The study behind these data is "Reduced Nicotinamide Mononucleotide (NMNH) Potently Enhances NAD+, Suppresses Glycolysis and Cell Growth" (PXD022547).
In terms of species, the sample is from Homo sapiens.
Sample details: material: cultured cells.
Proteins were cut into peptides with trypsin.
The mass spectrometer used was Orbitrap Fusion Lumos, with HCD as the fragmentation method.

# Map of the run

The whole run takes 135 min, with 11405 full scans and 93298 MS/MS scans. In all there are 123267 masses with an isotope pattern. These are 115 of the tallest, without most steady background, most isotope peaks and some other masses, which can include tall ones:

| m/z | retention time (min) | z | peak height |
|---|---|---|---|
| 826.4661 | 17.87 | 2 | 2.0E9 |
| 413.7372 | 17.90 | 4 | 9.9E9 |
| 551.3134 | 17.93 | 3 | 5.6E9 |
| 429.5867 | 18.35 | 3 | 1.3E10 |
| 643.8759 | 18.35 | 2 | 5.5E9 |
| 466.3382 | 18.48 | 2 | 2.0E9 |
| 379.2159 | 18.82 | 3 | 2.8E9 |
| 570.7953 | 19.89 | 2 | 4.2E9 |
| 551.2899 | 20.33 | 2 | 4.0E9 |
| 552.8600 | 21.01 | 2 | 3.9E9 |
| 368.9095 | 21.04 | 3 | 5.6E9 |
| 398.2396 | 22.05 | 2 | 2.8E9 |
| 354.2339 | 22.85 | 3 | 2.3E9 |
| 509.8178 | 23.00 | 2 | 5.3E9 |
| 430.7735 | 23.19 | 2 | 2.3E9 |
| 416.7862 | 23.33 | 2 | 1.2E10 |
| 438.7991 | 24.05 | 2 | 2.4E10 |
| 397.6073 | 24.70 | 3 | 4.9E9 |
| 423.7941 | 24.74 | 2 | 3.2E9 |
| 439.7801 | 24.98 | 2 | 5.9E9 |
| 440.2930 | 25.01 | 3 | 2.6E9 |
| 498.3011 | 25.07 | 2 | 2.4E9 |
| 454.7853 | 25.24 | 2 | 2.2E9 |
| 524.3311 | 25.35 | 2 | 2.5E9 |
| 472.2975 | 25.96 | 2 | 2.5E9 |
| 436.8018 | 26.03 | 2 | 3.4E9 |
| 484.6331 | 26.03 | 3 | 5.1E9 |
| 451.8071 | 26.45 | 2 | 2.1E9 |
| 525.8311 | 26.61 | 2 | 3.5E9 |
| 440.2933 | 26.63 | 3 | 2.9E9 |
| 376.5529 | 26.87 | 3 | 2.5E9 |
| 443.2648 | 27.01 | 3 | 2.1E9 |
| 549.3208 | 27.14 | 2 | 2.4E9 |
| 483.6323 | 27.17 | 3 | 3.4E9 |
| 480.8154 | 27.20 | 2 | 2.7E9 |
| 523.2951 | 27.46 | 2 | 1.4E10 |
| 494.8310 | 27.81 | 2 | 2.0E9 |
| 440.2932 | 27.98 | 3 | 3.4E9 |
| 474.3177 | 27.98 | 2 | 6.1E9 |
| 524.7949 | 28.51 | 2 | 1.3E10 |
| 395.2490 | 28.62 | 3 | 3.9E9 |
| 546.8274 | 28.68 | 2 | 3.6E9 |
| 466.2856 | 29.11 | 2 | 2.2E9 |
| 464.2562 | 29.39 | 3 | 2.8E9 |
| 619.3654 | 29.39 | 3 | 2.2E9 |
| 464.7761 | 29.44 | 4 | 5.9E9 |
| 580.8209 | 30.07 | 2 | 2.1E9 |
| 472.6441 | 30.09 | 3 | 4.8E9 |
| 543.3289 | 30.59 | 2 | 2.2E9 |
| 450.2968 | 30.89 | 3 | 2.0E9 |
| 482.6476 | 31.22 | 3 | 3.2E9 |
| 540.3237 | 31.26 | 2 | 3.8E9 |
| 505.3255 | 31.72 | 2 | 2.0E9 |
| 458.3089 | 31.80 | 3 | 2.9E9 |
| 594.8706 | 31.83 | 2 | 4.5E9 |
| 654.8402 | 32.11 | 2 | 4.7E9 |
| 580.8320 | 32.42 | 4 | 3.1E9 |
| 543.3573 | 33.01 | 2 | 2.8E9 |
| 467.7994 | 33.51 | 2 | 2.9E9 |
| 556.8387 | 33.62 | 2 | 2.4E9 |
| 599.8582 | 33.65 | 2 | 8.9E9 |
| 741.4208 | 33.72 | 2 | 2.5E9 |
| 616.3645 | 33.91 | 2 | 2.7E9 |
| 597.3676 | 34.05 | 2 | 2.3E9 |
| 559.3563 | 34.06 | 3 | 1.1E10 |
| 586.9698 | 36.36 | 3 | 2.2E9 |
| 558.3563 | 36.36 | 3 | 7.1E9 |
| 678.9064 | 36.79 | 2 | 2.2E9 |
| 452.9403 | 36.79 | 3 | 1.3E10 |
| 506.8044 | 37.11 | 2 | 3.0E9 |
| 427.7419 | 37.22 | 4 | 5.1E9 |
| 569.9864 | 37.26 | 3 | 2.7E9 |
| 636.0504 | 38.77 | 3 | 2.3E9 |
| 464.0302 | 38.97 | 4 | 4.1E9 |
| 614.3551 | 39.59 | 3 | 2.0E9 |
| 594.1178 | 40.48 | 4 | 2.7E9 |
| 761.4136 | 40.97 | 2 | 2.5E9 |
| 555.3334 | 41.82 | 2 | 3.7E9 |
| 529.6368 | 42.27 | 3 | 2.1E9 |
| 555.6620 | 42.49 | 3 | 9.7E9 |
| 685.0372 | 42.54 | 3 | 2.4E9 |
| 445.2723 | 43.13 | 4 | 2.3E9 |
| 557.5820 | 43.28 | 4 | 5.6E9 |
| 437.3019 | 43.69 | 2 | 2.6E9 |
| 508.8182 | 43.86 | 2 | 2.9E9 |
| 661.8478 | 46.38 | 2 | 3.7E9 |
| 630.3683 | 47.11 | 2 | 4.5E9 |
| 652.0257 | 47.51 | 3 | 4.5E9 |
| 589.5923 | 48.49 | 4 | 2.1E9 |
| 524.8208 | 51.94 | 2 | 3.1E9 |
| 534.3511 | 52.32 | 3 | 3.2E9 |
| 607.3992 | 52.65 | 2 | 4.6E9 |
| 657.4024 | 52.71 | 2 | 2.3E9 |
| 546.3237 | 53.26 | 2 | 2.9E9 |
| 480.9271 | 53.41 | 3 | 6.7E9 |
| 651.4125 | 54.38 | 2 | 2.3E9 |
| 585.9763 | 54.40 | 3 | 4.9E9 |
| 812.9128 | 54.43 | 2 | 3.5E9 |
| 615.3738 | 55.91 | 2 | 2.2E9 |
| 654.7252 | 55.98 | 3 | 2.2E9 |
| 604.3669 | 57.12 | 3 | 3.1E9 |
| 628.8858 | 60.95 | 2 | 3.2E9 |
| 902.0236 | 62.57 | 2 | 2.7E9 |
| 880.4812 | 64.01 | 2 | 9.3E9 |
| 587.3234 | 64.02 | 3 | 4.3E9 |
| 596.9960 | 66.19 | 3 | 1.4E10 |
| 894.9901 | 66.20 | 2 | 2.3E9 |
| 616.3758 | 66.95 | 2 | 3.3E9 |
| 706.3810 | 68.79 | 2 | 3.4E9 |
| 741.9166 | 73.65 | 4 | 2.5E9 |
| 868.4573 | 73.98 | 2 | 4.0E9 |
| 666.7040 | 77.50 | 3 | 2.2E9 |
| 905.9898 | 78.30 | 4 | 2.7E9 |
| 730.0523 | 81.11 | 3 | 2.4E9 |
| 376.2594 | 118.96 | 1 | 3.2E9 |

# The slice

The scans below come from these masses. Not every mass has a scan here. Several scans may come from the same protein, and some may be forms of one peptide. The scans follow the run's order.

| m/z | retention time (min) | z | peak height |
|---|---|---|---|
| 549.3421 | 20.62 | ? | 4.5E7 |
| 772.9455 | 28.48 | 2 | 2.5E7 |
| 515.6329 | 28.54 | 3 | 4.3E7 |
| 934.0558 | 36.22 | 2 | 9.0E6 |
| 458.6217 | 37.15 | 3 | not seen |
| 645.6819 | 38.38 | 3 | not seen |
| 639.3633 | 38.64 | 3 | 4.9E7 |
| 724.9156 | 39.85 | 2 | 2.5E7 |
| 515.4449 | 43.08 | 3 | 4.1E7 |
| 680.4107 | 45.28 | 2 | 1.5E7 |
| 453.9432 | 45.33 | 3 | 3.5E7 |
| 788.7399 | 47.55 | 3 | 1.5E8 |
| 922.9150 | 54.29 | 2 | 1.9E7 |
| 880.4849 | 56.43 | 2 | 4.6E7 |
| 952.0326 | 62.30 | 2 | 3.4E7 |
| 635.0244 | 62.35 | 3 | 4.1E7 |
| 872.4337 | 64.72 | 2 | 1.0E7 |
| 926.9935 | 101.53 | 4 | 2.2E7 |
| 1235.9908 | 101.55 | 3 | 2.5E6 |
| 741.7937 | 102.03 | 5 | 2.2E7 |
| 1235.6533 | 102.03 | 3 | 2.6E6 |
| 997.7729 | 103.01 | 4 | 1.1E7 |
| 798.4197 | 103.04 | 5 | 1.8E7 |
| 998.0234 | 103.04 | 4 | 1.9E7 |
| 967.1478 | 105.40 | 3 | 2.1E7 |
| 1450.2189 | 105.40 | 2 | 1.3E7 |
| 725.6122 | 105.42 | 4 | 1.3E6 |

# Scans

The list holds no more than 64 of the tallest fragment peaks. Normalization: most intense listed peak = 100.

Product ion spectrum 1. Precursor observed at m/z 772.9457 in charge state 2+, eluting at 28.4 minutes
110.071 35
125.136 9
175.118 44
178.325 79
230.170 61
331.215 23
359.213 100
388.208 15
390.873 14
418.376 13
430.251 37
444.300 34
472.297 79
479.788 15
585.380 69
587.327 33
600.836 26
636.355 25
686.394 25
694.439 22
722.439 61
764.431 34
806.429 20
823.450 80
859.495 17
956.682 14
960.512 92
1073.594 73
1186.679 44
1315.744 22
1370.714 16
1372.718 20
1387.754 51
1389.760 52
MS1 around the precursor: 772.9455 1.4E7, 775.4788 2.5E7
Fragment assignments:
* 175.118 = y1 +R
* 587.327 = y5
* 686.394 = y6 +V
* 823.450 = y7 +H
* 960.512 = y8 +H
* 1073.594 = y9 +L
* 1186.679 = y10 +I
* 359.213 = b1 +(+229.16)-E
* 472.297 = b2 +I
* 585.380 = b3 +L
* 722.439 = b4 +H
* 859.495 = b5 +H
* 430.251 = b5^2+
* 479.788 = b6^2+ +V
* 600.836 = b8^2+ +NQ
* 636.355 = b9^2+ +A
* 806.429 = y7-NH3
* 331.215 = a1
* 444.300 = a2
* 694.439 = a4
* 764.431 = prec-NH3^2+
* 388.208 = int. LHH
* 110.071 = H immonium
* 230.170 = whole tag
Putative peptide: (+229.16)-EILHHVNQAVR, firm, 99%
Source protein: Rho guanine nucleotide exchange factor 1 (ARHGEF1, Q92888)

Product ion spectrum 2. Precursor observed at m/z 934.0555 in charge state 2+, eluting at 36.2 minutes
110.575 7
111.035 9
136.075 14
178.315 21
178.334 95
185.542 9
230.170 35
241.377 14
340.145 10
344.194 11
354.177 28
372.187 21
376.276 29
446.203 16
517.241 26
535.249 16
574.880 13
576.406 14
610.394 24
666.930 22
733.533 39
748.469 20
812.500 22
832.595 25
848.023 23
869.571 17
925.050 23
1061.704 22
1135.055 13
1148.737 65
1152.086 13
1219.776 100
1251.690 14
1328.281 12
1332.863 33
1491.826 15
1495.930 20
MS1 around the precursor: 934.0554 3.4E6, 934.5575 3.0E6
Fragment assignments:
* 376.276 = y1 +K(+229.16)
* 733.533 = y2 +K(+229.16)
* 832.595 = y3 +V
* 1061.704 = y5 +QT
* 1148.737 = y6 +S
* 1219.776 = y7 +A
* 610.394 = y7^2+
* 1332.863 = y8 +I
* 666.930 = y8^2+
* 1495.930 = y9 +Y
* 748.469 = y9^2+
* 812.500 = y11^2+ +GA
* 848.023 = y12^2+ +A
* 372.187 = b5
* 535.249 = b6 +Y
* 1491.826 = b13
* 354.177 = b5-H2O
* 517.241 = b6-H2O
* 344.194 = a5
* 925.050 = prec-H2O^2+
* 136.075 = Y immonium
* 230.170 = whole tag
Putative peptide: ATAGAYIASQTVK(+229.16)K(+229.16), firm, 99%
Source protein: Proteasome subunit beta type-5 (PSMB5, P28074)

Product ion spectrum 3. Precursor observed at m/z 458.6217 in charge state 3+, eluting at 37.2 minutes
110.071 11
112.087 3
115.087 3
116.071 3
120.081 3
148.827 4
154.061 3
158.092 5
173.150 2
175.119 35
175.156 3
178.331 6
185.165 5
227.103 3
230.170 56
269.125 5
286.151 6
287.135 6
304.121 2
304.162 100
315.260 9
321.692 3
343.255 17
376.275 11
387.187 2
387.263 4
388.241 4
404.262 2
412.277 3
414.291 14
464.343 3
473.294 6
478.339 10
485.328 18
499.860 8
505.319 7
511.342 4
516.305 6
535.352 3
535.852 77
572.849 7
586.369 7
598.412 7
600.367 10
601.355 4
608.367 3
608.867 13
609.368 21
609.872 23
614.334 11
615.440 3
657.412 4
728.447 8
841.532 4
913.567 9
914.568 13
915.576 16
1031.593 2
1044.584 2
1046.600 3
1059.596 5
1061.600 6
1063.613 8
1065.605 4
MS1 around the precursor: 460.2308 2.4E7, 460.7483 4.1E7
Fragment assignments:
* 175.119 = y1 +R
* 304.162 = y2 +E
* 516.305 = y7^2+
* 343.255 = b1 +(+229.16)-L
* 414.291 = b2 +A
* 485.328 = b3 +A
* 598.412 = b4 +L
* 478.339 = b5^2+ +K(+229.16)
* 535.852 = b6^2+ +D
* 600.367 = b7^2+ +E
* 158.092 = y1-NH3
* 286.151 = y2-H2O
* 287.135 = y2-NH3
* 315.260 = a1
* 473.294 = int. K(+229.16)D
* 657.412 = int. ALK(+229.16)D
* 112.087 = R-NH3 immonium
* 230.170 = whole tag
Putative peptide: (+229.16)-LAALK(+229.16)DER, firm, 99%
Source protein: Abscission/NoCut checkpoint regulator (ZFYVE19, Q96K21)

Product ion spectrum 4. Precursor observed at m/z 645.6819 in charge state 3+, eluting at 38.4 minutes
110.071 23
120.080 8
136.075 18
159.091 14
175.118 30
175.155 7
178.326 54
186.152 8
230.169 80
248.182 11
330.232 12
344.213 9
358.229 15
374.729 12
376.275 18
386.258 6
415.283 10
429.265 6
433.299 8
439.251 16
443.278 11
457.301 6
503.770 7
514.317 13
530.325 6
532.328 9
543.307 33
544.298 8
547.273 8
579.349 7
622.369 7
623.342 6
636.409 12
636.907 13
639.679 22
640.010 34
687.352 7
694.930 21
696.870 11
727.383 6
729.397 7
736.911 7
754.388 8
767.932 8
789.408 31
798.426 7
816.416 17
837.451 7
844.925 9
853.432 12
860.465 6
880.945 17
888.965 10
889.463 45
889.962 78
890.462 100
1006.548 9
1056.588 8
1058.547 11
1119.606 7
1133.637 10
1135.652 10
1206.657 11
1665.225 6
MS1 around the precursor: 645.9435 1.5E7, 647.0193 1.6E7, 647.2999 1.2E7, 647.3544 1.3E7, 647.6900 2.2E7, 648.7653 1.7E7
Fragment assignments:
* 175.118 = y1 +R
* 374.729 = y4^2+ +EK(+229.16)S
* 439.251 = y5^2+ +E
* 1006.548 = y6 +E
* 503.770 = y6^2+
* 1119.606 = y7 +L
* 1206.657 = y8 +S
* 696.870 = y9^2+ +W
* 789.408 = y11^2+ +AN
* 358.229 = b1 +(+229.16)-Q
* 429.265 = b2 +A
* 543.307 = b3 +N
* 729.397 = b4 +W
* 816.416 = b5 +S
* 1058.547 = b7 +LE
* 837.451 = b10^2+ +EEK(+229.16)
* 860.465 = y5-NH3
* 330.232 = a1
* 639.679 = prec-H2O^3+
* 640.010 = prec-NH3^3+
* 159.091 = W immonium
* 230.169 = whole tag
Putative peptide: (+229.16)-QANWSLEEEK(+229.16)SR, firm, 99%
Source protein: Abscission/NoCut checkpoint regulator (ZFYVE19, Q96K21)

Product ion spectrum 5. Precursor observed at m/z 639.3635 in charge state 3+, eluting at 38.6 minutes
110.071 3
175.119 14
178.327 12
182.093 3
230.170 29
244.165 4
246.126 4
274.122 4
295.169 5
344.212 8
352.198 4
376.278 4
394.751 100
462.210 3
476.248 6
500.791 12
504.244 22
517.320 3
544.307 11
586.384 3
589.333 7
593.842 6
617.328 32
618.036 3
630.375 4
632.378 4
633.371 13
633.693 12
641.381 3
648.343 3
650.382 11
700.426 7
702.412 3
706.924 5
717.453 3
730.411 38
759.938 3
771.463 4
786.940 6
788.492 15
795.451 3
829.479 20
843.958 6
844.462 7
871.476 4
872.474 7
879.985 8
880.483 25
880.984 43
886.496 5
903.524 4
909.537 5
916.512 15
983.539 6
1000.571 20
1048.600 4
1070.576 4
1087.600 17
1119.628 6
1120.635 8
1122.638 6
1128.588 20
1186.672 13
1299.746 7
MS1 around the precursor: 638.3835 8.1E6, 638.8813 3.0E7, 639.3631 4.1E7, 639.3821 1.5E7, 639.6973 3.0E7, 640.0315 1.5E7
Fragment assignments:
* 175.119 = y1 +R
* 717.453 = y5
* 788.492 = y6 +A
* 394.751 = y6^2+
* 903.524 = y7 +D
* 1000.571 = y8 +P
* 500.791 = y8^2+
* 1087.600 = y9 +S
* 544.307 = y9^2+
* 1186.672 = y10 +V
* 593.842 = y10^2+
* 1299.746 = y11 +I
* 650.382 = y11^2+
* 706.924 = y12^2+ +I
* 786.940 = y13^2+ +C(+57.02)
* 344.212 = b1 +(+229.16)-N
* 504.244 = b2 +C(+57.02)
* 617.328 = b3 +I
* 730.411 = b4 +I
* 829.479 = b5 +V
* 916.512 = b6 +S
* 1128.588 = b8 +PD
* 586.384 = y3-NH3
* 700.426 = y5-NH3
* 771.463 = y6-NH3
* 886.496 = y7-NH3
* 983.539 = y8-NH3
* 1070.576 = y9-NH3
* 641.381 = y11-H2O^2+
* 476.248 = a2
* 589.333 = a3
* 702.412 = a4
* 633.693 = prec-NH3^3+
* 246.126 = int. C(+57.02)I-CO
* 274.122 = int. C(+57.02)I
* 230.170 = whole tag
Putative peptide: (+229.16)-NC(+57.02)IIVSPDAGGAK(+229.16)R, firm, 99%
Source protein: Ribose-phosphate pyrophosphokinase 2 (PRPS2, P11908) (or a close relative)

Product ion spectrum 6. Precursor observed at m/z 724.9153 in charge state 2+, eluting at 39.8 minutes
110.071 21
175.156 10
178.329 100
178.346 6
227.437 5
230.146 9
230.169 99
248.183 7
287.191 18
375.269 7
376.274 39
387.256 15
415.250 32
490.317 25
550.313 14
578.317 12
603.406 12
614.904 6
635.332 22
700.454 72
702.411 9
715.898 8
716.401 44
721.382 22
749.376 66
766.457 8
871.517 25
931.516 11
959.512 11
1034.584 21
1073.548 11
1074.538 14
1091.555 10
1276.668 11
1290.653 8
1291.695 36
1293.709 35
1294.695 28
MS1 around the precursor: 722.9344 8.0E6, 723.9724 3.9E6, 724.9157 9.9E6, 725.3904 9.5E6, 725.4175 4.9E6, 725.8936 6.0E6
Fragment assignments:
* 376.274 = y1 +K(+229.16)
* 490.317 = y2 +N
* 603.406 = y3 +L
* 700.454 = y4 +P
* 871.517 = y6 +GN
* 1034.584 = y7 +Y
* 287.191 = b1 +(+229.16)-G
* 415.250 = b2 +Q
* 578.317 = b3 +Y
* 635.332 = b4 +G
* 749.376 = b5 +N
* 959.512 = b7 +PL
* 1073.548 = b8 +N
* 387.256 = a2
* 550.313 = a3
* 721.382 = a5
* 931.516 = a7
* 716.401 = prec-NH3^2+
* 230.169 = whole tag
Putative peptide: (+229.16)-GQYGNPLNK(+229.16), firm, 99%
Source protein: Disintegrin and metalloproteinase domain-containing protein 10 (ADAM10, O14672)

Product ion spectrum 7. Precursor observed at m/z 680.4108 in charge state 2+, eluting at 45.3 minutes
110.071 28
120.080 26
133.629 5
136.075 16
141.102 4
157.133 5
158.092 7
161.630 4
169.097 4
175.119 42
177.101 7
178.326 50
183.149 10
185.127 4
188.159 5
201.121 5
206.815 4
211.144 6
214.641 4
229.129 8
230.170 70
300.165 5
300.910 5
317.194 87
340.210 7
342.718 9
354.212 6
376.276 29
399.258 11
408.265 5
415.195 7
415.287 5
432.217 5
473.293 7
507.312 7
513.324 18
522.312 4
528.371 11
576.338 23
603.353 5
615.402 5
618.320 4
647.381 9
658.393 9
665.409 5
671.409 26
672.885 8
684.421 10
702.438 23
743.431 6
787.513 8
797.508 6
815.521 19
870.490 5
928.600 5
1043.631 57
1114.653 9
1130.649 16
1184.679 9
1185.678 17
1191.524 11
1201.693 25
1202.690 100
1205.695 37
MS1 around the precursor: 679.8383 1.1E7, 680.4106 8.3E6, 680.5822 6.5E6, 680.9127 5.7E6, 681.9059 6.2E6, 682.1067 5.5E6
Fragment assignments:
* 175.119 = y1 +R
* 317.194 = y3 +AA
* 432.217 = y4 +D
* 658.393 = y6 +IL
* 415.287 = b2 +(+229.16)-KG
* 528.371 = b3 +L
* 615.402 = b4 +S
* 702.438 = b5 +S
* 815.521 = b6 +I
* 408.265 = b6^2+
* 928.600 = b7 +L
* 1043.631 = b8 +D
* 522.312 = b8^2+
* 1114.653 = b9 +A
* 158.092 = y1-NH3
* 229.129 = y2-NH3
* 300.165 = y3-NH3
* 415.195 = y4-NH3
* 684.421 = b5-H2O
* 342.718 = b5-H2O^2+
* 797.508 = b6-H2O
* 399.258 = b6-H2O^2+
* 671.409 = prec-H2O^2+
* 230.170 = whole tag
Putative peptide: (+229.16)-KGLSSILDAAR, good, 85% / K(+229.16)GLSSILDAAR, speculative, 10%
Source protein: Rho guanine nucleotide exchange factor 1 (ARHGEF1, Q92888)

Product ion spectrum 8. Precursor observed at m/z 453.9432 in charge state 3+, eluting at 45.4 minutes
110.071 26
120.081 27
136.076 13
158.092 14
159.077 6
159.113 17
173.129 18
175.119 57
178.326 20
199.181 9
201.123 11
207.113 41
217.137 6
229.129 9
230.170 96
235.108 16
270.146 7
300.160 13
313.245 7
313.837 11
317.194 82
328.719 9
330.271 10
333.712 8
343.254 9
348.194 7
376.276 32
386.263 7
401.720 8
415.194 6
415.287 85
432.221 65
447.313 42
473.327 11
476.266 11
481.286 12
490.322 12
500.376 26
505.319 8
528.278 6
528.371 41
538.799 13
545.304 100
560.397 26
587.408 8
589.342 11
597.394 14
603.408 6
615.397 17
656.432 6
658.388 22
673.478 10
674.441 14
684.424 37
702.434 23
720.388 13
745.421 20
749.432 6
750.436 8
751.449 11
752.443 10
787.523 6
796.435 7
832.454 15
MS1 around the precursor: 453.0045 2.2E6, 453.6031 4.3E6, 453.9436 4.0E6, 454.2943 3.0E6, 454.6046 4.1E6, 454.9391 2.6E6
Same neutral mass as scan 7, in a different charge state and at about the same time. A modification may sit on another residue here, which would move the fragments between the two sites. Shared peaks include that scan's b2, b3, b4, b5, y1, y3, y4 and y6.
Fragment assignments:
* 175.119 = y1 +R
* 317.194 = y3 +AA
* 432.221 = y4 +D
* 545.304 = y5 +L
* 658.388 = y6 +I
* 745.421 = y7 +S
* 832.454 = y8 +S
* 415.287 = b2 +K(+229.16)G
* 528.371 = b3 +L
* 615.397 = b4 +S
* 702.434 = b5 +S
* 158.092 = y1-NH3
* 229.129 = y2-NH3
* 415.194 = y4-NH3
* 528.278 = y5-NH3
* 597.394 = b4-H2O
* 684.424 = b5-H2O
* 330.271 = a1
* 500.376 = a3
* 587.408 = a4
* 674.441 = a5
* 173.129 = int. LS-CO
* 201.123 = int. LS
* 230.170 = whole tag
Putative peptide: K(+229.16)GLSSILDAAR, firm, 98%
Source protein: Rho guanine nucleotide exchange factor 1 (ARHGEF1, Q92888)

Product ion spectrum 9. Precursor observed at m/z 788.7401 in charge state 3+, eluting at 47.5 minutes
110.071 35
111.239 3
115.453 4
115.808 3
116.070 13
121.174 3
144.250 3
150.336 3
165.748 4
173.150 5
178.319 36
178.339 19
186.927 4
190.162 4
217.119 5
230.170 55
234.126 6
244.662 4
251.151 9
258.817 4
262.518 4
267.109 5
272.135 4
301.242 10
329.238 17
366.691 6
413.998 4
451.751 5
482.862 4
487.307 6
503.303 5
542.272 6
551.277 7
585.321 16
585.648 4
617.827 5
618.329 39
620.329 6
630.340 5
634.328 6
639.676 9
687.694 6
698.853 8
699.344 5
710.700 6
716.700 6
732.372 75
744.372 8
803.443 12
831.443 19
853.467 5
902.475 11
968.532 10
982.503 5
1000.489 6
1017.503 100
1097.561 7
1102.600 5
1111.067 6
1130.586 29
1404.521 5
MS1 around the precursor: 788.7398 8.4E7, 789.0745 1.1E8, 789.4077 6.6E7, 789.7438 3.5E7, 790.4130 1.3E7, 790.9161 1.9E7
Fragment assignments:
* 116.070 = y1 +P
* 217.119 = y2 +T
* 968.532 = y7
* 1097.561 = y8 +E
* 329.238 = b1 +(+229.16)-V
* 503.303 = b3 +SS
* 618.329 = b4 +D
* 732.372 = b5 +N
* 831.443 = b6 +V
* 902.475 = b7 +A
* 1017.503 = b8 +D
* 1130.586 = b9 +L
* 634.328 = b10^2+ +H
* 698.853 = b11^2+ +E
* 1000.489 = b8-NH3
* 301.242 = a1
* 803.443 = a6
* 1102.600 = a9
* 251.151 = int. LH
* 267.109 = int. HE
* 487.307 = int. EK(+229.16)
* 110.071 = H immonium
* 230.170 = whole tag
Putative peptide: (+229.16)-VSSDNVADLHEK(+229.16)YSGSTP, firm, 99%
Source protein: Proteasome subunit beta type-5 (PSMB5, P28074)

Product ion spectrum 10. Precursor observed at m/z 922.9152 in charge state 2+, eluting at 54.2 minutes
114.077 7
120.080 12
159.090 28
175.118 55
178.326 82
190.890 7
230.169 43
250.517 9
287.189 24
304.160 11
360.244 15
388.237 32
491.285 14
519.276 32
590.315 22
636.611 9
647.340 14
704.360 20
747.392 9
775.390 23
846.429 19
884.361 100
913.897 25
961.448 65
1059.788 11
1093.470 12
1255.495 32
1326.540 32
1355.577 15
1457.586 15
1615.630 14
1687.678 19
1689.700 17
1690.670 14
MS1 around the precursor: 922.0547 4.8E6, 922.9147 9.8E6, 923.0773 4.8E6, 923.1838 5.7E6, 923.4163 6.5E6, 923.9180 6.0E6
Fragment assignments:
* 175.118 = y1 +R
* 304.160 = y2 +E
* 884.361 = y6
* 1255.495 = y11
* 1326.540 = y12 +A
* 1457.586 = y13 +M
* 287.189 = b1 +(+229.16)-G
* 388.237 = b2 +T
* 519.276 = b3 +M
* 590.315 = b4 +A
* 647.340 = b5 +G
* 704.360 = b6 +G
* 775.390 = b7 +A
* 846.429 = b8 +A
* 961.448 = b9 +D
* 1355.577 = b12 +C(+57.02)SF
* 360.244 = a2
* 491.285 = a3
* 747.392 = a7
* 913.897 = prec-H2O^2+
* 120.080 = F immonium
* 159.090 = W immonium
* 230.169 = whole tag
Putative peptide: (+229.16)-GTMAGGAADC(+57.02)SFWER, firm, 99%
Source protein: Proteasome subunit beta type-5 (PSMB5, P28074)

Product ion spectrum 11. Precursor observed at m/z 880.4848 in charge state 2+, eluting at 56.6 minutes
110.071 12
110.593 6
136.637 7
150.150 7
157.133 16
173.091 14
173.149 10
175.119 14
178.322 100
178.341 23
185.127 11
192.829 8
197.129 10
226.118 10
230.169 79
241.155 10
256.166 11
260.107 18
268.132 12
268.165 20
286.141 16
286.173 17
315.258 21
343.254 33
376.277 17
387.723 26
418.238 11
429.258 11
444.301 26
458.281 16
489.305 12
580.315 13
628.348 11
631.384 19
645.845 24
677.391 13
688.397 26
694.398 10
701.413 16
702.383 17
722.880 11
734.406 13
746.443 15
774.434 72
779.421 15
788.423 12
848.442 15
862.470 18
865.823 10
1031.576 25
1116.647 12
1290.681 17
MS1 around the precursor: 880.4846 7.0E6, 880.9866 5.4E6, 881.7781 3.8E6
Fragment assignments: -
Putative peptide: none found

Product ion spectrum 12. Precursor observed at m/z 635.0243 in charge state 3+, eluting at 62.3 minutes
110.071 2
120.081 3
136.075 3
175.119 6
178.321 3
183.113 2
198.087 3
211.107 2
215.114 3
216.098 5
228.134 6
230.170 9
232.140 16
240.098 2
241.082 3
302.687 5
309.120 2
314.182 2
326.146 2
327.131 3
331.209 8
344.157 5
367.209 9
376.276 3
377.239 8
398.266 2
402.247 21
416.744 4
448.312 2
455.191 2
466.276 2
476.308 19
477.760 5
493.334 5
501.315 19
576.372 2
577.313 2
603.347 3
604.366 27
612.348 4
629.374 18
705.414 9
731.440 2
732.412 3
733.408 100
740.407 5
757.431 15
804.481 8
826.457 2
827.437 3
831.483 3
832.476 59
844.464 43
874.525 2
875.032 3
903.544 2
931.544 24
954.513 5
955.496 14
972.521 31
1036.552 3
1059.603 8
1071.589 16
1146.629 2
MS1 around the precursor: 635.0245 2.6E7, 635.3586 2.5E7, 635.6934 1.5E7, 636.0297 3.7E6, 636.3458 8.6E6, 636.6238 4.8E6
Fragment assignments:
* 175.119 = y1 +R
* 232.140 = y2 +G
* 331.209 = y3 +V
* 402.247 = y4 +A
* 501.315 = y5 +V
* 629.374 = y6 +Q
* 757.431 = y7 +Q
* 844.464 = y8 +S
* 972.521 = y9 +Q
* 1071.589 = y10 +V
* 377.239 = b1 +(+229.16)-F
* 476.308 = b2 +V
* 604.366 = b3 +Q
* 733.408 = b4 +E
* 832.476 = b5 +V
* 931.544 = b6 +V
* 1059.603 = b7 +Q
* 1146.629 = b8 +S
* 215.114 = y2-NH3
* 314.182 = y3-NH3
* 612.348 = y6-NH3
* 740.407 = y7-NH3
* 826.457 = y8-H2O
* 827.437 = y8-NH3
* 954.513 = y9-H2O
* 955.496 = y9-NH3
* 477.760 = y9-H2O^2+
* 448.312 = a2
* 576.372 = a3
* 705.414 = a4
* 804.481 = a5
* 903.544 = a6
* 198.087 = int. QS-H2O
* 216.098 = int. QS
* 228.134 = int. VQ
* 326.146 = int. QSQ-H2O
* 344.157 = int. QSQ
* 120.081 = F immonium
* 230.170 = whole tag
Putative peptide: (+229.16)-FVQEVVQSQQVAVGR, firm, 99%
Source protein: Rho guanine nucleotide exchange factor 1 (ARHGEF1, Q92888)

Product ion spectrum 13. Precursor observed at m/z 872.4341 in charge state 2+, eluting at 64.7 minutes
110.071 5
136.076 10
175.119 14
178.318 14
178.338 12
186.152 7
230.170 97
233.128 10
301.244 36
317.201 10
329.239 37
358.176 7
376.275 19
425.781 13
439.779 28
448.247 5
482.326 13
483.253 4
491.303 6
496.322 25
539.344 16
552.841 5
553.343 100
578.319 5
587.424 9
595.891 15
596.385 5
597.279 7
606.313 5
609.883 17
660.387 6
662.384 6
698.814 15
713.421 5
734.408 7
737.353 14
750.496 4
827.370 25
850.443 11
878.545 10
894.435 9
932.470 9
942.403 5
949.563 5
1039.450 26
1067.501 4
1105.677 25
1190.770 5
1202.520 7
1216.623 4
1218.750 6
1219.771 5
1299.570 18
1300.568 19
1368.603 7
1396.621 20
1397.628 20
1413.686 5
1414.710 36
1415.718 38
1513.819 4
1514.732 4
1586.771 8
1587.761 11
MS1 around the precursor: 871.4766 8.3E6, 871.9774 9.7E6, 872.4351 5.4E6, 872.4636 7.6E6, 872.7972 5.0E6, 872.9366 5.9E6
Fragment assignments:
* 376.275 = y1 +K(+229.16)
* 491.303 = y2 +D
* 734.408 = y4 +GW
* 894.435 = y5 +C(+57.02)
* 317.201 = b1 +(+229.16)-S
* 448.247 = b2 +M
* 606.313 = b4 +GT
* 737.353 = b5 +M
* 850.443 = b6 +I
* 1067.501 = b8 +C(+57.02)G
* 1368.603 = b10 +WD
* 578.319 = a4
* 230.170 = whole tag
Putative peptide: (+229.16)-SMGTMIC(+57.02)GWDK(+229.16), good, 90%
Source protein: Proteasome subunit beta type-5 (PSMB5, P28074)

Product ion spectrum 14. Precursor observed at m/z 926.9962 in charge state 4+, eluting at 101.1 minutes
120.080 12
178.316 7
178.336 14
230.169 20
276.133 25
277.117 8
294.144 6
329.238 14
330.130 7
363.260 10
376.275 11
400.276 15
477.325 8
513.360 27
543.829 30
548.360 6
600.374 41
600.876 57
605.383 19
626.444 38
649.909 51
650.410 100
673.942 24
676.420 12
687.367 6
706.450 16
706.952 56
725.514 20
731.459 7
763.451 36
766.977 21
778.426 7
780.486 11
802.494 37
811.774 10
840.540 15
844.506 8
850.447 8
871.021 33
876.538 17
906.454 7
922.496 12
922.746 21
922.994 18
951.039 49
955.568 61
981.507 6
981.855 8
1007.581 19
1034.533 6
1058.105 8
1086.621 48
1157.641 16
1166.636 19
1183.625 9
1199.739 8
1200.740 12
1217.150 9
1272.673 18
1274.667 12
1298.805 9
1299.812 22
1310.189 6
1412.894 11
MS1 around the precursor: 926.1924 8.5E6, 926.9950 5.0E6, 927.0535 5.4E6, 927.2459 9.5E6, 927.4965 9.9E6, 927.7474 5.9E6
Fragment assignments:
* 376.275 = y1 +K(+229.16)
* 477.325 = y2 +T
* 548.360 = y3 +A
* 605.383 = y4 +G
* 676.420 = y5 +A
* 763.451 = y6 +S
* 876.538 = y7 +L
* 673.942 = y9^2+ +K(+229.16)L
* 731.459 = y10^2+ +D
* 766.977 = y11^2+ +A
* 802.494 = y12^2+ +A
* 871.021 = y13^2+ +H
* 951.039 = y14^2+ +C(+57.02)
* 1007.581 = y15^2+ +I
* 1058.105 = y16^2+ +T
* 1166.636 = y18^2+ +C(+57.02)G
* 1217.150 = y19^2+ +T
* 811.774 = y19^3+
* 1274.667 = y20^2+ +D
* 1310.189 = y21^2+ +A
* 329.238 = b1 +(+229.16)-V
* 400.276 = b2 +A
* 513.360 = b3 +I
* 626.444 = b4 +L
* 725.514 = b5 +V
* 840.540 = b6 +D
* 955.568 = b7 +D
* 1157.641 = b9 +MA
* 1272.673 = b10 +D
* 981.507 = b23^3+
* 922.496 = prec-H2O^4+
* 922.746 = prec-NH3^4+
* 330.130 = int. VDD
* 230.169 = whole tag
* 922.994 = prec-NH3^4+ 13C
Putative peptide: (+229.16)-VAILVDDMADTC(+57.02)GTIC(+57.02)HAADK(+229.16)LLSAGATK(+229.16), firm, 99%
Source protein: Ribose-phosphate pyrophosphokinase 2 (PRPS2, P11908)

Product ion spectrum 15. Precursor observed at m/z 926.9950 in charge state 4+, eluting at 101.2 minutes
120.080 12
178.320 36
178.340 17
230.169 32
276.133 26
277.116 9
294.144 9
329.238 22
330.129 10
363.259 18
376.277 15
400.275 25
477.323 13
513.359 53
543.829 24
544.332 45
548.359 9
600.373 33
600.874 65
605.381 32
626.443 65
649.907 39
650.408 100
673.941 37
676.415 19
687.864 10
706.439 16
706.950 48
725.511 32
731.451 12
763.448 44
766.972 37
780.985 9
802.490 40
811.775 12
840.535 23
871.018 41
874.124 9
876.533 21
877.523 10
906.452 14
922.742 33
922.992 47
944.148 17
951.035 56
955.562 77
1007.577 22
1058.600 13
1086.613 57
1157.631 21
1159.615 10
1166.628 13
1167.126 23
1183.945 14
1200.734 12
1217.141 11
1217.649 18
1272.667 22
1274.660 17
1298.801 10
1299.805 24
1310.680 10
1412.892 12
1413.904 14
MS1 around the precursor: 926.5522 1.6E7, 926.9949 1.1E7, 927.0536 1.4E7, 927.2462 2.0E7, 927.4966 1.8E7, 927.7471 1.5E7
The same precursor as scan 14 and at about the same time. The peaks in common include scan 14's y12^2+, y13^2+, y14^2+, y15^2+, y18^2+, y19^2+, y19^3+ and y20^2+.
Fragment assignments:
* 376.277 = y1 +K(+229.16)
* 477.323 = y2 +T
* 548.359 = y3 +A
* 605.381 = y4 +G
* 676.415 = y5 +A
* 763.448 = y6 +S
* 876.533 = y7 +L
* 673.941 = y9^2+ +K(+229.16)L
* 731.451 = y10^2+ +D
* 766.972 = y11^2+ +A
* 802.490 = y12^2+ +A
* 871.018 = y13^2+ +H
* 951.035 = y14^2+ +C(+57.02)
* 1007.577 = y15^2+ +I
* 1166.628 = y18^2+ +C(+57.02)GT
* 1217.141 = y19^2+ +T
* 811.775 = y19^3+
* 1274.660 = y20^2+ +D
* 329.238 = b1 +(+229.16)-V
* 400.275 = b2 +A
* 513.359 = b3 +I
* 626.443 = b4 +L
* 725.511 = b5 +V
* 840.535 = b6 +D
* 955.562 = b7 +D
* 1086.613 = b8 +M
* 1157.631 = b9 +A
* 1272.667 = b10 +D
* 922.742 = prec-NH3^4+
* 330.129 = int. VDD
* 544.332 = int. ADK(+229.16)
* 230.169 = whole tag
* 922.992 = prec-NH3^4+ 13C
* 1167.126 = y18^2+ 13C
* 1217.649 = y19^2+ 13C
Putative peptide: (+229.16)-VAILVDDMADTC(+57.02)GTIC(+57.02)HAADK(+229.16)LLSAGATK(+229.16), firm, 99%
Source protein: Ribose-phosphate pyrophosphokinase 2 (PRPS2, P11908)

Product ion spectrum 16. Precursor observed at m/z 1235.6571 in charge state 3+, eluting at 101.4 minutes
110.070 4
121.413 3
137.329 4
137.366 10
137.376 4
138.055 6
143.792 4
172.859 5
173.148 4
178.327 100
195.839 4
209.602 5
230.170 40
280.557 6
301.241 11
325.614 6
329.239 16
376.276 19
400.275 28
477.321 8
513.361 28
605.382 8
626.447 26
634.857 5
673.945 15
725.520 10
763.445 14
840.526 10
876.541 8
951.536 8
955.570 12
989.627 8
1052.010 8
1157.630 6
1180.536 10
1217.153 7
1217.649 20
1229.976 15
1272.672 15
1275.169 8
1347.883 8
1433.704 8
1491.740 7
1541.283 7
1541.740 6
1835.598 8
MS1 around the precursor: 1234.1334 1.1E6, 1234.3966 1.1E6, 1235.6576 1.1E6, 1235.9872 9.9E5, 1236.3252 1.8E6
Same neutral mass as scan 15, in a different charge state and at about the same time. The peaks in common include scan 15's b10, y1, y2, y4, y6, y7, y9^2+ and y19^2+.
Fragment assignments:
* 376.276 = y1 +K(+229.16)
* 477.321 = y2 +T
* 605.382 = y4 +GA
* 763.445 = y6 +SA
* 876.541 = y7 +L
* 989.627 = y8 +L
* 673.945 = y9^2+ +K(+229.16)
* 1217.153 = y19^2+
* 329.239 = b1 +(+229.16)-V
* 400.275 = b2 +A
* 513.361 = b3 +I
* 626.447 = b4 +L
* 725.520 = b5 +V
* 840.526 = b6 +D
* 955.570 = b7 +D
* 1157.630 = b9 +MA
* 1272.672 = b10 +D
* 301.241 = a1
* 1229.976 = prec-NH3^3+
* 110.070 = H immonium
* 230.170 = whole tag
Putative peptide: (+229.16)-VAILVDDMADTC(+57.02)GTIC(+57.02)HAADK(+229.16)LLSAGATK(+229.16), firm, 99%
Source protein: Ribose-phosphate pyrophosphokinase 2 (PRPS2, P11908)

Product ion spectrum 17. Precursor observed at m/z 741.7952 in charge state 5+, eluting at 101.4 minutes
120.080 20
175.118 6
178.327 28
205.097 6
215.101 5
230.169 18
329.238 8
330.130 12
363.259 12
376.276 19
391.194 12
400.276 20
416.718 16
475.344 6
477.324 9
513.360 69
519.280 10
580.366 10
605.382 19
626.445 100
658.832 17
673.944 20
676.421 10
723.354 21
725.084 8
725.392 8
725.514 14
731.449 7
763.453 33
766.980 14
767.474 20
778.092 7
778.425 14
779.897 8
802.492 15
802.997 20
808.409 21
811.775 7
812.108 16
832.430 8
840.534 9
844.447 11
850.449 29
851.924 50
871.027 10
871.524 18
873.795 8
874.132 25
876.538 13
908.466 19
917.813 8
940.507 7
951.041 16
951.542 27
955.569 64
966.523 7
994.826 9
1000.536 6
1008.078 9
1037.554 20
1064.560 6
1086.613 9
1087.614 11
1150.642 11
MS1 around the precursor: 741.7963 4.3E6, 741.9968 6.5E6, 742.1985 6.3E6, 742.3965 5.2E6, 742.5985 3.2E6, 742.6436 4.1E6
Same neutral mass as scan 16, in a different charge state and at about the same time. The peaks in common include scan 16's b6, b7, y1, y2, y4, y6, y7 and y9^2+.
Fragment assignments:
* 376.276 = y1 +K(+229.16)
* 477.324 = y2 +T
* 605.382 = y4 +GA
* 676.421 = y5 +A
* 763.453 = y6 +S
* 876.538 = y7 +L
* 673.944 = y9^2+ +K(+229.16)L
* 731.449 = y10^2+ +D
* 766.980 = y11^2+ +A
* 802.492 = y12^2+ +A
* 871.027 = y13^2+ +H
* 951.041 = y14^2+ +C(+57.02)
* 778.092 = y18^3+
* 811.775 = y19^3+ +T
* 873.795 = y21^3+ +AD
* 329.238 = b1 +(+229.16)-V
* 400.276 = b2 +A
* 513.360 = b3 +I
* 626.445 = b4 +L
* 725.514 = b5 +V
* 840.534 = b6 +D
* 955.569 = b7 +D
* 1086.613 = b8 +M
* 215.101 = int. VD
* 330.130 = int. VDD
* 230.169 = whole tag
* 767.474 = y11^2+ 13C
* 778.425 = y18^3+ 13C
* 802.997 = y12^2+ 13C
* 812.108 = y19^3+ 13C
* 871.524 = y13^2+ 13C
* 951.542 = y14^2+ 13C
* 1087.614 = b8 13C
Putative peptide: (+229.16)-VAILVDDMADTC(+57.02)GTIC(+57.02)HAADK(+229.16)LLSAGATK(+229.16), firm, 99%
Source protein: Ribose-phosphate pyrophosphokinase 2 (PRPS2, P11908)

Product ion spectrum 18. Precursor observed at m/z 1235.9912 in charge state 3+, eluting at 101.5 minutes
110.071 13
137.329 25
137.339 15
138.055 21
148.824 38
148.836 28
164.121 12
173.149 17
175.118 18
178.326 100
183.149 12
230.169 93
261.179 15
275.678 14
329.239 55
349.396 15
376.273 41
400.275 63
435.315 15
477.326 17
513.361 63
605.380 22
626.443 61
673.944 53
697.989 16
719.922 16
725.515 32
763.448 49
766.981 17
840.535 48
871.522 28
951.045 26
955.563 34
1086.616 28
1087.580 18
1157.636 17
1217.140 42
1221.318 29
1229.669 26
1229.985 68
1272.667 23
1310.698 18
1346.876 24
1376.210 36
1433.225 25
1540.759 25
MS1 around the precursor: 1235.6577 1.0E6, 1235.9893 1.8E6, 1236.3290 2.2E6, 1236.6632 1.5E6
Fragment assignments:
* 376.273 = y1 +K(+229.16)
* 477.326 = y2 +T
* 605.380 = y4 +GA
* 763.448 = y6 +SA
* 1346.876 = y9 +K(+229.16)LL
* 673.944 = y9^2+
* 766.981 = y11^2+ +AD
* 951.045 = y14^2+ +C(+57.02)HA
* 1217.140 = y19^2+
* 1433.225 = y23^2+
* 329.239 = b1 +(+229.16)-V
* 400.275 = b2 +A
* 513.361 = b3 +I
* 626.443 = b4 +L
* 725.515 = b5 +V
* 840.535 = b6 +D
* 955.563 = b7 +D
* 1086.616 = b8 +M
* 1157.636 = b9 +A
* 1272.667 = b10 +D
* 1229.669 = prec-H2O^3+
* 1229.985 = prec-NH3^3+
* 110.071 = H immonium
* 230.169 = whole tag
Putative peptide: (+229.16)-VAILVDDMADTC(+57.02)GTIC(+57.02)HAADK(+229.16)LLSAGATK(+229.16) selected as M+1, firm, 99%
Source protein: Ribose-phosphate pyrophosphokinase 2 (PRPS2, P11908)

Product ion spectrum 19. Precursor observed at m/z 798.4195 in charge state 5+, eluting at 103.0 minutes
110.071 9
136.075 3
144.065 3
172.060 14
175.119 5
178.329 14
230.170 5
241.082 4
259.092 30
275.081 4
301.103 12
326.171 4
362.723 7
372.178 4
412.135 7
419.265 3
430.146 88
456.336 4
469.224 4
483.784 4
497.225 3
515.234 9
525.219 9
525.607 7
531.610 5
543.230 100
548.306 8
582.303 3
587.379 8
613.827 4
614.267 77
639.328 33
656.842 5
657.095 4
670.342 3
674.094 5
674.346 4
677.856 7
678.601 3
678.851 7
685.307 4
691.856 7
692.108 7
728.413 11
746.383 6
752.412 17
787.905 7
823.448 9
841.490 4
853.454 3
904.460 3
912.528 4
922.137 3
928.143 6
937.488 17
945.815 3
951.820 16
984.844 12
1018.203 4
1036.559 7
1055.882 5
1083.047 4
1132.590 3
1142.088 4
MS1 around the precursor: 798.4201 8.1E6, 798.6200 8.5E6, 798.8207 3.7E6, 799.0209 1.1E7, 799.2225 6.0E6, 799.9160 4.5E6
Fragment assignments:
* 175.119 = y1 +R
* 469.224 = y3 +YM
* 582.303 = y4 +L
* 639.328 = y5 +G
* 752.412 = y6 +I
* 823.448 = y7 +A
* 937.488 = y8 +N
* 1036.559 = y9 +V
* 1142.088 = y19^2+
* 456.336 = b2 +(+229.16)-LL
* 587.379 = b3 +M
* 362.723 = b4^2+ +H
* 419.265 = b5^2+ +L
* 483.784 = b6^2+ +E
* 548.306 = b7^2+ +E
* 613.827 = b8^2+ +M
* 677.856 = b9^2+ +Q
* 746.383 = b10^2+ +H
* 531.610 = b11^3+ +T
* 853.454 = b12^2+ +I
* 670.342 = b15^3+ +STD
* 904.460 = b19^3+
* 928.143 = b20^3+ +A
* 951.820 = b21^3+ +A
* 984.844 = b22^3+ +V
* 1055.882 = b24^3+ +VN
* 787.905 = b11-H2O^2+
* 372.178 = int. LEE
* 110.071 = H immonium
* 136.075 = Y immonium
* 230.170 = whole tag
Putative peptide: (+229.16)-LLMHLEEMQHTISTDEEK(+229.16)SAAVVNAIGLYMR, firm, 99%
Source protein: Rho guanine nucleotide exchange factor 1 (ARHGEF1, Q92888)

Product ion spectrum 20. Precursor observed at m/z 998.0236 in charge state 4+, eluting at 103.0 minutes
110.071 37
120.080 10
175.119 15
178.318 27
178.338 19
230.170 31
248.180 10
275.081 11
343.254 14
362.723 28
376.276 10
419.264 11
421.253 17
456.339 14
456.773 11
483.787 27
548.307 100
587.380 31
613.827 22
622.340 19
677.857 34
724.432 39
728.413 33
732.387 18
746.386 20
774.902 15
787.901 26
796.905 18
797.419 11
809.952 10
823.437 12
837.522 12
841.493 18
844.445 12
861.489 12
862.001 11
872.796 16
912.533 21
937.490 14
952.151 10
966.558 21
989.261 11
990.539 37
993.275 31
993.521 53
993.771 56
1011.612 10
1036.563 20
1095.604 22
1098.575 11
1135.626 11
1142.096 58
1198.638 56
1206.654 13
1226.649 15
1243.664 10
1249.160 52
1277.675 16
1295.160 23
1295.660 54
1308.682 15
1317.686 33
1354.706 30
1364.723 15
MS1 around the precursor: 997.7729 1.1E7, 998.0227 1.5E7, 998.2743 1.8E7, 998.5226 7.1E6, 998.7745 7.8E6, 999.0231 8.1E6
Fragment assignments:
* 175.119 = y1 +R
* 937.490 = y8
* 1036.563 = y9 +V
* 1135.626 = y10 +V
* 1206.654 = y11 +A
* 1364.723 = y13 +SA
* 861.489 = y14^2+ +K(+229.16)
* 990.539 = y16^2+ +EE
* 1098.575 = y18^2+ +TD
* 1142.096 = y19^2+ +S
* 1198.638 = y20^2+ +I
* 1249.160 = y21^2+ +T
* 1317.686 = y22^2+ +H
* 343.254 = b1 +(+229.16)-L
* 456.339 = b2 +L
* 587.380 = b3 +M
* 724.432 = b4 +H
* 362.723 = b4^2+
* 837.522 = b5 +L
* 419.264 = b5^2+
* 966.558 = b6 +E
* 483.787 = b6^2+
* 1095.604 = b7 +E
* 548.307 = b7^2+
* 1226.649 = b8 +M
* 613.827 = b8^2+
* 1354.706 = b9 +Q
* 677.857 = b9^2+
* 746.386 = b10^2+ +H
* 796.905 = b11^2+ +T
* 1308.682 = y22-H2O^2+
* 787.901 = b11-H2O^2+
* 844.445 = b12-H2O^2+
* 993.275 = prec-H2O^4+
* 993.521 = prec-NH3^4+
* 110.071 = H immonium
* 230.170 = whole tag
* 993.771 = prec-NH3^4+ 13C
Putative peptide: (+229.16)-LLMHLEEMQHTISTDEEK(+229.16)SAAVVNAIGLYMR selected as M+1, firm, 99%
Source protein: Rho guanine nucleotide exchange factor 1 (ARHGEF1, Q92888)

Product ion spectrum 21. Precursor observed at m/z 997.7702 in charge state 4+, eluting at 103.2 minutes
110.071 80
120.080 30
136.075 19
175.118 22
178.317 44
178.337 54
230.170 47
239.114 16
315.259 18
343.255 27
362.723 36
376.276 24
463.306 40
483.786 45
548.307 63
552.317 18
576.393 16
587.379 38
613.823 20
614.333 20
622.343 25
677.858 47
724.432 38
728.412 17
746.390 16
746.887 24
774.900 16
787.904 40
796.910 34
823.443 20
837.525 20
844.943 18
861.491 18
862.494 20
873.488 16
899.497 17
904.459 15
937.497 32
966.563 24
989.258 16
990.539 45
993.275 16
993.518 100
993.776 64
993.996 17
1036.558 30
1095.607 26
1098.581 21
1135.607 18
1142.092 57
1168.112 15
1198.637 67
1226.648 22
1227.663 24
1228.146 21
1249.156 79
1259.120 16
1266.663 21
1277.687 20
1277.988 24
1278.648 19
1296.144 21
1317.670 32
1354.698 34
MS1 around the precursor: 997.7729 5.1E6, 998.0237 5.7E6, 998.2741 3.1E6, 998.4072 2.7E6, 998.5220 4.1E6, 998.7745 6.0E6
Same neutral mass as scan 19, at another charge and at about the same time. Recurring here: that scan's b9^2+, b10^2+, b19^3+, y1, y7, y8, y9 and y19^2+.
Fragment assignments:
* 175.118 = y1 +R
* 823.443 = y7
* 937.497 = y8 +N
* 1036.558 = y9 +V
* 1135.607 = y10 +V
* 1277.687 = y12 +AA
* 861.491 = y14^2+ +K(+229.16)S
* 990.539 = y16^2+ +EE
* 1098.581 = y18^2+ +TD
* 1142.092 = y19^2+ +S
* 1198.637 = y20^2+ +I
* 1249.156 = y21^2+ +T
* 1317.670 = y22^2+ +H
* 343.255 = b1 +(+229.16)-L
* 587.379 = b3 +LM
* 724.432 = b4 +H
* 362.723 = b4^2+
* 837.525 = b5 +L
* 966.563 = b6 +E
* 483.786 = b6^2+
* 1095.607 = b7 +E
* 548.307 = b7^2+
* 1226.648 = b8 +M
* 613.823 = b8^2+
* 1354.698 = b9 +Q
* 677.858 = b9^2+
* 746.390 = b10^2+ +H
* 796.910 = b11^2+ +T
* 904.459 = b19^3+
* 787.904 = b11-H2O^2+
* 844.943 = b12-NH3^2+
* 315.259 = a1
* 993.275 = prec-H2O^4+
* 993.518 = prec-NH3^4+
* 239.114 = int. HT
* 110.071 = H immonium
* 136.075 = Y immonium
* 230.170 = whole tag
* 746.887 = b10^2+ 13C
* 993.776 = prec-NH3^4+ 13C
Putative peptide: (+229.16)-LLMHLEEMQHTISTDEEK(+229.16)SAAVVNAIGLYMR, firm, 99%
Source protein: Rho guanine nucleotide exchange factor 1 (ARHGEF1, Q92888)

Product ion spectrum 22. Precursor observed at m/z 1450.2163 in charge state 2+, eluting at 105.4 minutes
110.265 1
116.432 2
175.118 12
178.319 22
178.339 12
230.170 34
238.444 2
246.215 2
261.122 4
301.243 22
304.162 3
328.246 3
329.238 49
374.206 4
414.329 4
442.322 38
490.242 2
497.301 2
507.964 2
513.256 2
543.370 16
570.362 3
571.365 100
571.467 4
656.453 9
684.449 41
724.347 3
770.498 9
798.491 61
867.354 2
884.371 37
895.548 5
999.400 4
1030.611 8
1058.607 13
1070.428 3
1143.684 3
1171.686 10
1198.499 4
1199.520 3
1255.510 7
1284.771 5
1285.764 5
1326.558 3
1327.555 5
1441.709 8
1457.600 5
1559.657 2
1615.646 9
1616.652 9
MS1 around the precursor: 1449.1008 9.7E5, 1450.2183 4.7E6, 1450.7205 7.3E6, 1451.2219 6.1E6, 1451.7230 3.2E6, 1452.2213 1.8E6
Compared with scan 10, this peptide measures about 1054.60 Da heavier. Shared peaks include that scan's y1, y2, y6, y11, y12 and y13.
Fragment assignments:
* 175.118 = y1 +R
* 304.162 = y2 +E
* 490.242 = y3 +W
* 724.347 = y5 +SF
* 884.371 = y6 +C(+57.02)
* 999.400 = y7 +D
* 1070.428 = y8 +A
* 1198.499 = y10 +GA
* 1255.510 = y11 +G
* 1326.558 = y12 +A
* 1457.600 = y13 +M
* 1615.646 = y15 +GT
* 329.238 = b1 +(+229.16)-V
* 442.322 = b2 +I
* 571.365 = b3 +E
* 684.449 = b4 +I
* 798.491 = b5 +N
* 895.548 = b6 +P
* 1058.607 = b7 +Y
* 1171.686 = b8 +L
* 1284.771 = b9 +L
* 867.354 = y6-NH3
* 301.243 = a1
* 414.329 = a2
* 543.370 = a3
* 656.453 = a4
* 770.498 = a5
* 1030.611 = a7
* 1441.709 = prec-NH3^2+
* 261.122 = int. PY
* 374.206 = int. PYL
* 230.170 = whole tag
* 1285.764 = b9 13C
* 1327.555 = y12 13C
* 1616.652 = y15 13C
Putative peptide: (+229.16)-VIEINPYLLGTMAGGAADC(+57.02)SFWER, firm, 99%
Source protein: Proteasome subunit beta type-5 (PSMB5, P28074)

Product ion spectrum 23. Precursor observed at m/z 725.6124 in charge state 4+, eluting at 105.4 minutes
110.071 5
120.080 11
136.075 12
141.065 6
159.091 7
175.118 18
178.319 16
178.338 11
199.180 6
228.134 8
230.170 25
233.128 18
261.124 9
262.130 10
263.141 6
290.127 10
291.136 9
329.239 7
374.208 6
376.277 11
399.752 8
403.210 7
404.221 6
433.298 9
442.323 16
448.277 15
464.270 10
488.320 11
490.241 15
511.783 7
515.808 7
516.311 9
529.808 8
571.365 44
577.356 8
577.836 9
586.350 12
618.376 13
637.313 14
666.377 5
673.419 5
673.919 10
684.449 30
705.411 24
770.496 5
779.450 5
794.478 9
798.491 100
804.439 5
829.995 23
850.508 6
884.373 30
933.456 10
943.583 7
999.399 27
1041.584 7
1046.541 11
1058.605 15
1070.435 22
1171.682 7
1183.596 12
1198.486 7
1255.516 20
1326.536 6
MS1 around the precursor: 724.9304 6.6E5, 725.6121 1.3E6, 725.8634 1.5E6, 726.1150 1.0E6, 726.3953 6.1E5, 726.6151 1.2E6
The same neutral mass as scan 22, at another charge and at about the same time. The peaks in common include that scan's b8, y1, y3, y6, y7, y8, y10 and y11.
Fragment assignments:
* 175.118 = y1 +R
* 490.241 = y3 +WE
* 637.313 = y4 +F
* 884.373 = y6 +C(+57.02)S
* 999.399 = y7 +D
* 1070.435 = y8 +A
* 1198.486 = y10 +GA
* 1255.516 = y11 +G
* 329.239 = b1 +(+229.16)-V
* 442.323 = b2 +I
* 571.365 = b3 +E
* 684.449 = b4 +I
* 798.491 = b5 +N
* 1058.605 = b7 +PY
* 1171.682 = b8 +L
* 1041.584 = b7-NH3
* 770.496 = a5
* 228.134 = int. IN
* 233.128 = int. PY-CO
* 261.124 = int. PY
* 374.208 = int. PYL
* 120.080 = F immonium
* 136.075 = Y immonium
* 159.091 = W immonium
* 230.170 = whole tag
Putative peptide: (+229.16)-VIEINPYLLGTMAGGAADC(+57.02)SFWER, firm, 99%
Source protein: Proteasome subunit beta type-5 (PSMB5, P28074)

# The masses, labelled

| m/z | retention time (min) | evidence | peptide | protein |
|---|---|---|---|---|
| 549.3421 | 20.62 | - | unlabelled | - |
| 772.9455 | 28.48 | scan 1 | (+229.16)-EILHHVNQAVR | ARHGEF1 |
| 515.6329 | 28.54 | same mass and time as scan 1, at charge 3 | (+229.16)-EILHHVNQAVR | ARHGEF1 |
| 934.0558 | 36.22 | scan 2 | ATAGAYIASQTVK(+229.16)K(+229.16) | PSMB5 |
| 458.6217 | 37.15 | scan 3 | (+229.16)-LAALK(+229.16)DER | ZFYVE19 |
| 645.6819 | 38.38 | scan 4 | (+229.16)-QANWSLEEEK(+229.16)SR | ZFYVE19 |
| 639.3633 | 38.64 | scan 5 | (+229.16)-NC(+57.02)IIVSPDAGGAK(+229.16)R | PRPS2 (or a close relative) |
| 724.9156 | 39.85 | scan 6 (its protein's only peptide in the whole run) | (+229.16)-GQYGNPLNK(+229.16) | ADAM10 (rests on one peptide) |
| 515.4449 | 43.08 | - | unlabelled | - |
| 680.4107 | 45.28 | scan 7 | (+229.16)-KGLSSILDAAR (site uncertain) | ARHGEF1 |
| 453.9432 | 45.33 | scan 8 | K(+229.16)GLSSILDAAR | ARHGEF1 |
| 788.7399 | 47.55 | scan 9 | (+229.16)-VSSDNVADLHEK(+229.16)YSGSTP | PSMB5 |
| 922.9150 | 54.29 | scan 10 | (+229.16)-GTMAGGAADC(+57.02)SFWER | PSMB5 |
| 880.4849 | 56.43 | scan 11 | unlabelled | - |
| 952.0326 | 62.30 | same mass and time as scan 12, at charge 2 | (+229.16)-FVQEVVQSQQVAVGR | ARHGEF1 |
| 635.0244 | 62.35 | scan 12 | (+229.16)-FVQEVVQSQQVAVGR | ARHGEF1 |
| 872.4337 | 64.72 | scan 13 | (+229.16)-SMGTMIC(+57.02)GWDK(+229.16) | PSMB5 |
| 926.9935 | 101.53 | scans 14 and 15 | (+229.16)-VAILVDDMADTC(+57.02)GTIC(+57.02)HAADK(+229.16)LLSAGATK(+229.16) | PRPS2 |
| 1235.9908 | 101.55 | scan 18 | (+229.16)-VAILVDDMADTC(+57.02)GTIC(+57.02)HAADK(+229.16)LLSAGATK(+229.16) selected as M+1 | PRPS2 |
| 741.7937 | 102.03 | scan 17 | (+229.16)-VAILVDDMADTC(+57.02)GTIC(+57.02)HAADK(+229.16)LLSAGATK(+229.16) | PRPS2 |
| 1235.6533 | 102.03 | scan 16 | (+229.16)-VAILVDDMADTC(+57.02)GTIC(+57.02)HAADK(+229.16)LLSAGATK(+229.16) | PRPS2 |
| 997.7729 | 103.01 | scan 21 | (+229.16)-LLMHLEEMQHTISTDEEK(+229.16)SAAVVNAIGLYMR | ARHGEF1 |
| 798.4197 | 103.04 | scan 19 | (+229.16)-LLMHLEEMQHTISTDEEK(+229.16)SAAVVNAIGLYMR | ARHGEF1 |
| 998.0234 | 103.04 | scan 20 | (+229.16)-LLMHLEEMQHTISTDEEK(+229.16)SAAVVNAIGLYMR selected as M+1 | ARHGEF1 |
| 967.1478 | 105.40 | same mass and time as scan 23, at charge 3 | (+229.16)-VIEINPYLLGTMAGGAADC(+57.02)SFWER | PSMB5 |
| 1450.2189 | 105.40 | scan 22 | (+229.16)-VIEINPYLLGTMAGGAADC(+57.02)SFWER | PSMB5 |
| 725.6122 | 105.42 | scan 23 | (+229.16)-VIEINPYLLGTMAGGAADC(+57.02)SFWER | PSMB5 |

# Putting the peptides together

- Scans 1, 7, 8, 12, 19, 20 and 21: 4 peptides of Rho guanine nucleotide exchange factor 1 (ARHGEF1, Q92888). These scans cover residues 138-152, 197-227, 263-273 and 597-607 of its 912 residues.
- Scans 2, 9, 10, 13, 22 and 23: 5 peptides of Proteasome subunit beta type-5 (PSMB5, P28074). These scans cover residues 79-116, 155-165 and 246-263 of its 263 residues.
- Scans 3 and 4: 2 peptides of Abscission/NoCut checkpoint regulator (ZFYVE19, Q96K21). These scans cover residues 203-210 and 296-307 of its 471 residues.
- Scans 5, 14, 15, 16, 17 and 18: 2 peptides of Ribose-phosphate pyrophosphokinase 2 (PRPS2, P11908). These scans cover residues 164-177 and 215-243 of its 318 residues. 1 of the peptides could also come from a close relative.